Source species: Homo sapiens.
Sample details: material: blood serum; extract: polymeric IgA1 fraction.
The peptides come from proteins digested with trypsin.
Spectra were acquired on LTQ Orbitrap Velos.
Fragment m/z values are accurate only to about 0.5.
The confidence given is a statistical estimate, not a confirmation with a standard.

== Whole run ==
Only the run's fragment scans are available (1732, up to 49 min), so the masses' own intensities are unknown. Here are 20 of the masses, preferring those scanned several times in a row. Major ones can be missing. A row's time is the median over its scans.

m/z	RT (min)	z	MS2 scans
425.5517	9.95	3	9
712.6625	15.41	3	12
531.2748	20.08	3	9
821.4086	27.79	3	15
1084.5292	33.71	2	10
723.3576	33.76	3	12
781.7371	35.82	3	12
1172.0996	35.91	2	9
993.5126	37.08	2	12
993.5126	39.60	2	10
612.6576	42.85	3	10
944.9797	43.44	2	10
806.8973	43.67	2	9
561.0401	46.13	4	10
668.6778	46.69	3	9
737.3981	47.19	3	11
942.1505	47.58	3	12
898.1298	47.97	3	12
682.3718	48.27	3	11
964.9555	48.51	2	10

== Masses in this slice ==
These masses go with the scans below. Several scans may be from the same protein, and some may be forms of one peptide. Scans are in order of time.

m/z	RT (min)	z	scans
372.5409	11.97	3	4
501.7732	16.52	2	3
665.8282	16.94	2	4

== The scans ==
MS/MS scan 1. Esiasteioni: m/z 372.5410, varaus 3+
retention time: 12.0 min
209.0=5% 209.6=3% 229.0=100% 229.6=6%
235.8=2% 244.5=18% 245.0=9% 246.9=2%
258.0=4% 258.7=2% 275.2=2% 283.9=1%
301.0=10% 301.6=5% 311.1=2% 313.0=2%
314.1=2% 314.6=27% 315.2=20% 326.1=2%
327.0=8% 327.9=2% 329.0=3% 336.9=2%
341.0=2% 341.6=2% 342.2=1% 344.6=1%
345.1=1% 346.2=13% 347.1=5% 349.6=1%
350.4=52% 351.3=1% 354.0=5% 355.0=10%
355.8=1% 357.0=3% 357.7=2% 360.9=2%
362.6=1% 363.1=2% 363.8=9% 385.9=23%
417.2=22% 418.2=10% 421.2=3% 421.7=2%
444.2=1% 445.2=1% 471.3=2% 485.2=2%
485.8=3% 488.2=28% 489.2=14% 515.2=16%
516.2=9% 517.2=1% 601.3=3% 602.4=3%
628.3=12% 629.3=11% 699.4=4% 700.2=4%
Interpretation: DTEAAIRALR (0.55)
Matched peaks:
209.0=5%[unknown] 209.6=3%[unknown] 229.0=100%[unknown] 229.6=6%[unknown]
235.8=2%[unknown] 244.5=18%[b(5)++] 245.0=9%[unknown] 246.9=2%[unknown]
258.0=4%[unknown] 258.7=2%[unknown] 275.2=2%[unknown] 283.9=1%[unknown]
301.0=10%[unknown] 301.6=5%[unknown] 311.1=2%[unknown] 313.0=2%[unknown]
314.1=2%[unknown] 314.6=27%[y(5)++] 315.2=20%[unknown] 326.1=2%[unknown]
327.0=8%[unknown] 327.9=2%[unknown] 329.0=3%[unknown] 336.9=2%[unknown]
341.0=2%[unknown] 341.6=2%[unknown] 342.2=1%[unknown] 344.6=1%[unknown]
345.1=1%[unknown] 346.2=13%[b(3)] 347.1=5%[unknown] 349.6=1%[unknown]
350.4=52%[y(6)++] 351.3=1%[unknown] 354.0=5%[unknown] 355.0=10%[unknown]
355.8=1%[unknown] 357.0=3%[unknown] 357.7=2%[unknown] 360.9=2%[unknown]
362.6=1%[unknown] 363.1=2%[unknown] 363.8=9%[unknown] 385.9=23%[y(7)++]
417.2=22%[b(4)] 418.2=10%[unknown] 421.2=3%[unknown] 421.7=2%[unknown]
444.2=1%[unknown] 445.2=1%[unknown] 471.3=2%[unknown] 485.2=2%[unknown]
485.8=3%[unknown] 488.2=28%[b(5)] 489.2=14%[unknown] 515.2=16%[unknown]
516.2=9%[unknown] 517.2=1%[unknown] 601.3=3%[b(6)] 602.4=3%[unknown]
628.3=12%[unknown] 629.3=11%[unknown] 699.4=4%[unknown] 700.2=4%[unknown]

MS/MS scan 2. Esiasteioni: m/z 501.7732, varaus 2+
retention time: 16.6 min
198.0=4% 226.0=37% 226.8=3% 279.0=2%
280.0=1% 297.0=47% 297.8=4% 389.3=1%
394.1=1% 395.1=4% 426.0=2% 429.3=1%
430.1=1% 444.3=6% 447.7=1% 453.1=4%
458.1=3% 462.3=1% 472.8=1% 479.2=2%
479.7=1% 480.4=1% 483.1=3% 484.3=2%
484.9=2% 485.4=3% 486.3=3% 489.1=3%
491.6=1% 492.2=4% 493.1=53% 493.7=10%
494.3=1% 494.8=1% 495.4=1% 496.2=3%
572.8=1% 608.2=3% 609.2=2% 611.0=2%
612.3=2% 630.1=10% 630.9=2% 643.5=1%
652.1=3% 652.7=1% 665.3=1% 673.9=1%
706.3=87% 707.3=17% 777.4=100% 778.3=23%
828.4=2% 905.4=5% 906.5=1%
Interpretation: PQAPITGYR (0.90) or KPAMTTPTR (0.05)
More than one sequence is compatible with the scan.
Matched peaks for the first candidate:
198.0=4%[a(2)] 226.0=37%[b(2)] 226.8=3%[unknown] 279.0=2%[b(3)-H2O]
280.0=1%[unknown] 297.0=47%[b(3)] 297.8=4%[unknown] 389.3=1%[unknown]
394.1=1%[unknown] 395.1=4%[y(3)] 426.0=2%[unknown] 429.3=1%[unknown]
430.1=1%[unknown] 444.3=6%[unknown] 447.7=1%[unknown] 453.1=4%[y(8)++]
458.1=3%[unknown] 462.3=1%[unknown] 472.8=1%[unknown] 479.2=2%[unknown]
479.7=1%[unknown] 480.4=1%[unknown] 483.1=3%[unknown] 484.3=2%[unknown]
484.9=2%[unknown] 485.4=3%[unknown] 486.3=3%[unknown] 489.1=3%[b(5)-H2O]
491.6=1%[unknown] 492.2=4%[unknown] 493.1=53%[precursor-H2O++] 493.7=10%[precursor-NH3++]
494.3=1%[unknown] 494.8=1%[unknown] 495.4=1%[unknown] 496.2=3%[y(4)]
572.8=1%[unknown] 608.2=3%[b(6)] 609.2=2%[unknown] 611.0=2%[unknown]
612.3=2%[unknown] 630.1=10%[unknown] 630.9=2%[unknown] 643.5=1%[unknown]
652.1=3%[unknown] 652.7=1%[unknown] 665.3=1%[unknown] 673.9=1%[unknown]
706.3=87%[y(6)] 707.3=17%[y(6) isotope] 777.4=100%[y(7)] 778.3=23%[y(7) isotope]
828.4=2%[unknown] 905.4=5%[y(8)] 906.5=1%[y(8) isotope]

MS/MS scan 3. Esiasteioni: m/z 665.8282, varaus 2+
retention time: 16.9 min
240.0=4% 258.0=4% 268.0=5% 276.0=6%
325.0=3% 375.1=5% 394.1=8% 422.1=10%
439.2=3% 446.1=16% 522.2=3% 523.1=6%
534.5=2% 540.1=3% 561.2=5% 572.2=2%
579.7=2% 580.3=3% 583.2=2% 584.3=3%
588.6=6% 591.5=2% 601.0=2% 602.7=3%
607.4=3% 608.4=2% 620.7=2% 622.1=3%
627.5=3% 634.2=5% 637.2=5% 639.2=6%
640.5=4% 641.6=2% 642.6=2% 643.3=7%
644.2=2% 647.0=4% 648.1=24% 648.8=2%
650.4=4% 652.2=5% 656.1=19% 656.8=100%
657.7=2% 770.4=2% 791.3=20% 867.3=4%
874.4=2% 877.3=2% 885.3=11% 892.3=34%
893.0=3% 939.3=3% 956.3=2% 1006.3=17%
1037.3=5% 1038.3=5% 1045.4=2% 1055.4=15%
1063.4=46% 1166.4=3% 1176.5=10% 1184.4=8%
Interpretation: NFIAM[Oxidation]GKNYEK (0.99)
Matched peaks:
240.0=4%[unknown] 258.0=4%[y(2)-H2O] 268.0=5%[unknown] 276.0=6%[y(2)]
325.0=3%[unknown] 375.1=5%[b(3)] 394.1=8%[unknown] 422.1=10%[y(3)-NH3]
439.2=3%[y(3)] 446.1=16%[b(4)] 522.2=3%[unknown] 523.1=6%[unknown]
534.5=2%[unknown] 540.1=3%[unknown] 561.2=5%[unknown] 572.2=2%[unknown]
579.7=2%[unknown] 580.3=3%[unknown] 583.2=2%[unknown] 584.3=3%[unknown]
588.6=6%[unknown] 591.5=2%[unknown] 601.0=2%[unknown] 602.7=3%[unknown]
607.4=3%[unknown] 608.4=2%[unknown] 620.7=2%[unknown] 622.1=3%[unknown]
627.5=3%[unknown] 634.2=5%[unknown] 637.2=5%[unknown] 639.2=6%[unknown]
640.5=4%[unknown] 641.6=2%[unknown] 642.6=2%[unknown] 643.3=7%[unknown]
644.2=2%[unknown] 647.0=4%[unknown] 648.1=24%[unknown] 648.8=2%[unknown]
650.4=4%[unknown] 652.2=5%[unknown] 656.1=19%[unknown] 656.8=100%[precursor-H2O++]
657.7=2%[unknown] 770.4=2%[unknown] 791.3=20%[unknown] 867.3=4%[y(7)-H2O]
874.4=2%[b(8)-H2O] 877.3=2%[unknown] 885.3=11%[y(7)] 892.3=34%[b(8)]
893.0=3%[unknown] 939.3=3%[y(8)-NH3] 956.3=2%[y(8)] 1006.3=17%[unknown]
1037.3=5%[b(9)-H2O] 1038.3=5%[unknown] 1045.4=2%[unknown] 1055.4=15%[b(9)]
1063.4=46%[unknown] 1166.4=3%[b(10)-H2O] 1176.5=10%[unknown] 1184.4=8%[b(10)]

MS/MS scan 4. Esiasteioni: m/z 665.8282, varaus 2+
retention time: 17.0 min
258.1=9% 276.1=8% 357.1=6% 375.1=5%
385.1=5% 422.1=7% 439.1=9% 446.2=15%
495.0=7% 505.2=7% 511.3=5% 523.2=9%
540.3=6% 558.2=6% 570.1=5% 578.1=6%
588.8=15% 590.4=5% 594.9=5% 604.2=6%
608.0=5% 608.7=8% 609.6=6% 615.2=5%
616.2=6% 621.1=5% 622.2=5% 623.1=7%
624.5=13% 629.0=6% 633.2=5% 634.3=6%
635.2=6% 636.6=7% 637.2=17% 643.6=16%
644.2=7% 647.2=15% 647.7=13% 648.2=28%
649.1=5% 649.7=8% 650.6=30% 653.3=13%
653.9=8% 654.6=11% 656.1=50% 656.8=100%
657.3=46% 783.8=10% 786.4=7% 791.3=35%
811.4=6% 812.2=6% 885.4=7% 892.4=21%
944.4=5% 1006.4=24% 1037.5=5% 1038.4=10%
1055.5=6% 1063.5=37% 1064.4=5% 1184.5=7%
Same precursor as scan 3 and at about the same time. Recurring here: that scan's b(3), b(4), b(8), b(9), b(10), y(2), y(3) and y(7).
Interpretation: NFIAM[Oxidation]GKNYEK (0.99)
Matched peaks:
258.1=9%[y(2)-H2O] 276.1=8%[y(2)] 357.1=6%[b(3)-H2O] 375.1=5%[b(3)]
385.1=5%[unknown] 422.1=7%[y(3)-NH3] 439.1=9%[y(3)] 446.2=15%[b(4)]
495.0=7%[unknown] 505.2=7%[unknown] 511.3=5%[unknown] 523.2=9%[unknown]
540.3=6%[unknown] 558.2=6%[unknown] 570.1=5%[unknown] 578.1=6%[unknown]
588.8=15%[unknown] 590.4=5%[unknown] 594.9=5%[unknown] 604.2=6%[unknown]
608.0=5%[unknown] 608.7=8%[unknown] 609.6=6%[unknown] 615.2=5%[unknown]
616.2=6%[unknown] 621.1=5%[unknown] 622.2=5%[a(6)] 623.1=7%[unknown]
624.5=13%[unknown] 629.0=6%[unknown] 633.2=5%[b(6)-NH3] 634.3=6%[unknown]
635.2=6%[unknown] 636.6=7%[unknown] 637.2=17%[unknown] 643.6=16%[unknown]
644.2=7%[unknown] 647.2=15%[unknown] 647.7=13%[unknown] 648.2=28%[unknown]
649.1=5%[unknown] 649.7=8%[unknown] 650.6=30%[unknown] 653.3=13%[unknown]
653.9=8%[unknown] 654.6=11%[unknown] 656.1=50%[unknown] 656.8=100%[precursor-H2O++]
657.3=46%[unknown] 783.8=10%[unknown] 786.4=7%[unknown] 791.3=35%[unknown]
811.4=6%[unknown] 812.2=6%[unknown] 885.4=7%[y(7)] 892.4=21%[b(8)]
944.4=5%[unknown] 1006.4=24%[unknown] 1037.5=5%[b(9)-H2O] 1038.4=10%[b(9)-NH3]
1055.5=6%[b(9)] 1063.5=37%[unknown] 1064.4=5%[unknown] 1184.5=7%[b(10)]

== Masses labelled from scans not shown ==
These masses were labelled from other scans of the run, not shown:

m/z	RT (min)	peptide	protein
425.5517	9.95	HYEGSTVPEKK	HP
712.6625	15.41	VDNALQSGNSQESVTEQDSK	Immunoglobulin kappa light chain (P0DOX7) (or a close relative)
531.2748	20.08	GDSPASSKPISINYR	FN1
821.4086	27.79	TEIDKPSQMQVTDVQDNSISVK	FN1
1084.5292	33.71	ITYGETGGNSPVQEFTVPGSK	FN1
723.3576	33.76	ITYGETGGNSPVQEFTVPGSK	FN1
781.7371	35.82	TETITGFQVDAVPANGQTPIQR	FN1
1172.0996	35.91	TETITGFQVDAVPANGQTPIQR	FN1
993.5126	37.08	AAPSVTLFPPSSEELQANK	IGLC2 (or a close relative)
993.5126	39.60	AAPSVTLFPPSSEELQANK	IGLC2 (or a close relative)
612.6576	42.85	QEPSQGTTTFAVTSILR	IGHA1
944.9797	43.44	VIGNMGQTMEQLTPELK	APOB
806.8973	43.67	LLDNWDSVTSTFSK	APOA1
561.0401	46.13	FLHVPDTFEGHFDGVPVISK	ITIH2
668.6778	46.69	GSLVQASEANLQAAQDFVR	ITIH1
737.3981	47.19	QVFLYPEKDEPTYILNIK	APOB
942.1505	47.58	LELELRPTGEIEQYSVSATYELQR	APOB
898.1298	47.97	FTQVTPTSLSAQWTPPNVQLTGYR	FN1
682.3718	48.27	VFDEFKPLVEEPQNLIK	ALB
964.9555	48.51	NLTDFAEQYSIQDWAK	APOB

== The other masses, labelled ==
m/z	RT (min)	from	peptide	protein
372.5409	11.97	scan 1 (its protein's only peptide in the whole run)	DTEAAIRALR (uncertain)	NEFM, if the peptide is right (rests on one peptide)
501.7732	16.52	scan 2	PQAPITGYR	-
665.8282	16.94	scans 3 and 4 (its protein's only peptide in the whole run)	NFIAM[Oxidation]GKNYEK	BAIAP2 (rests on one peptide)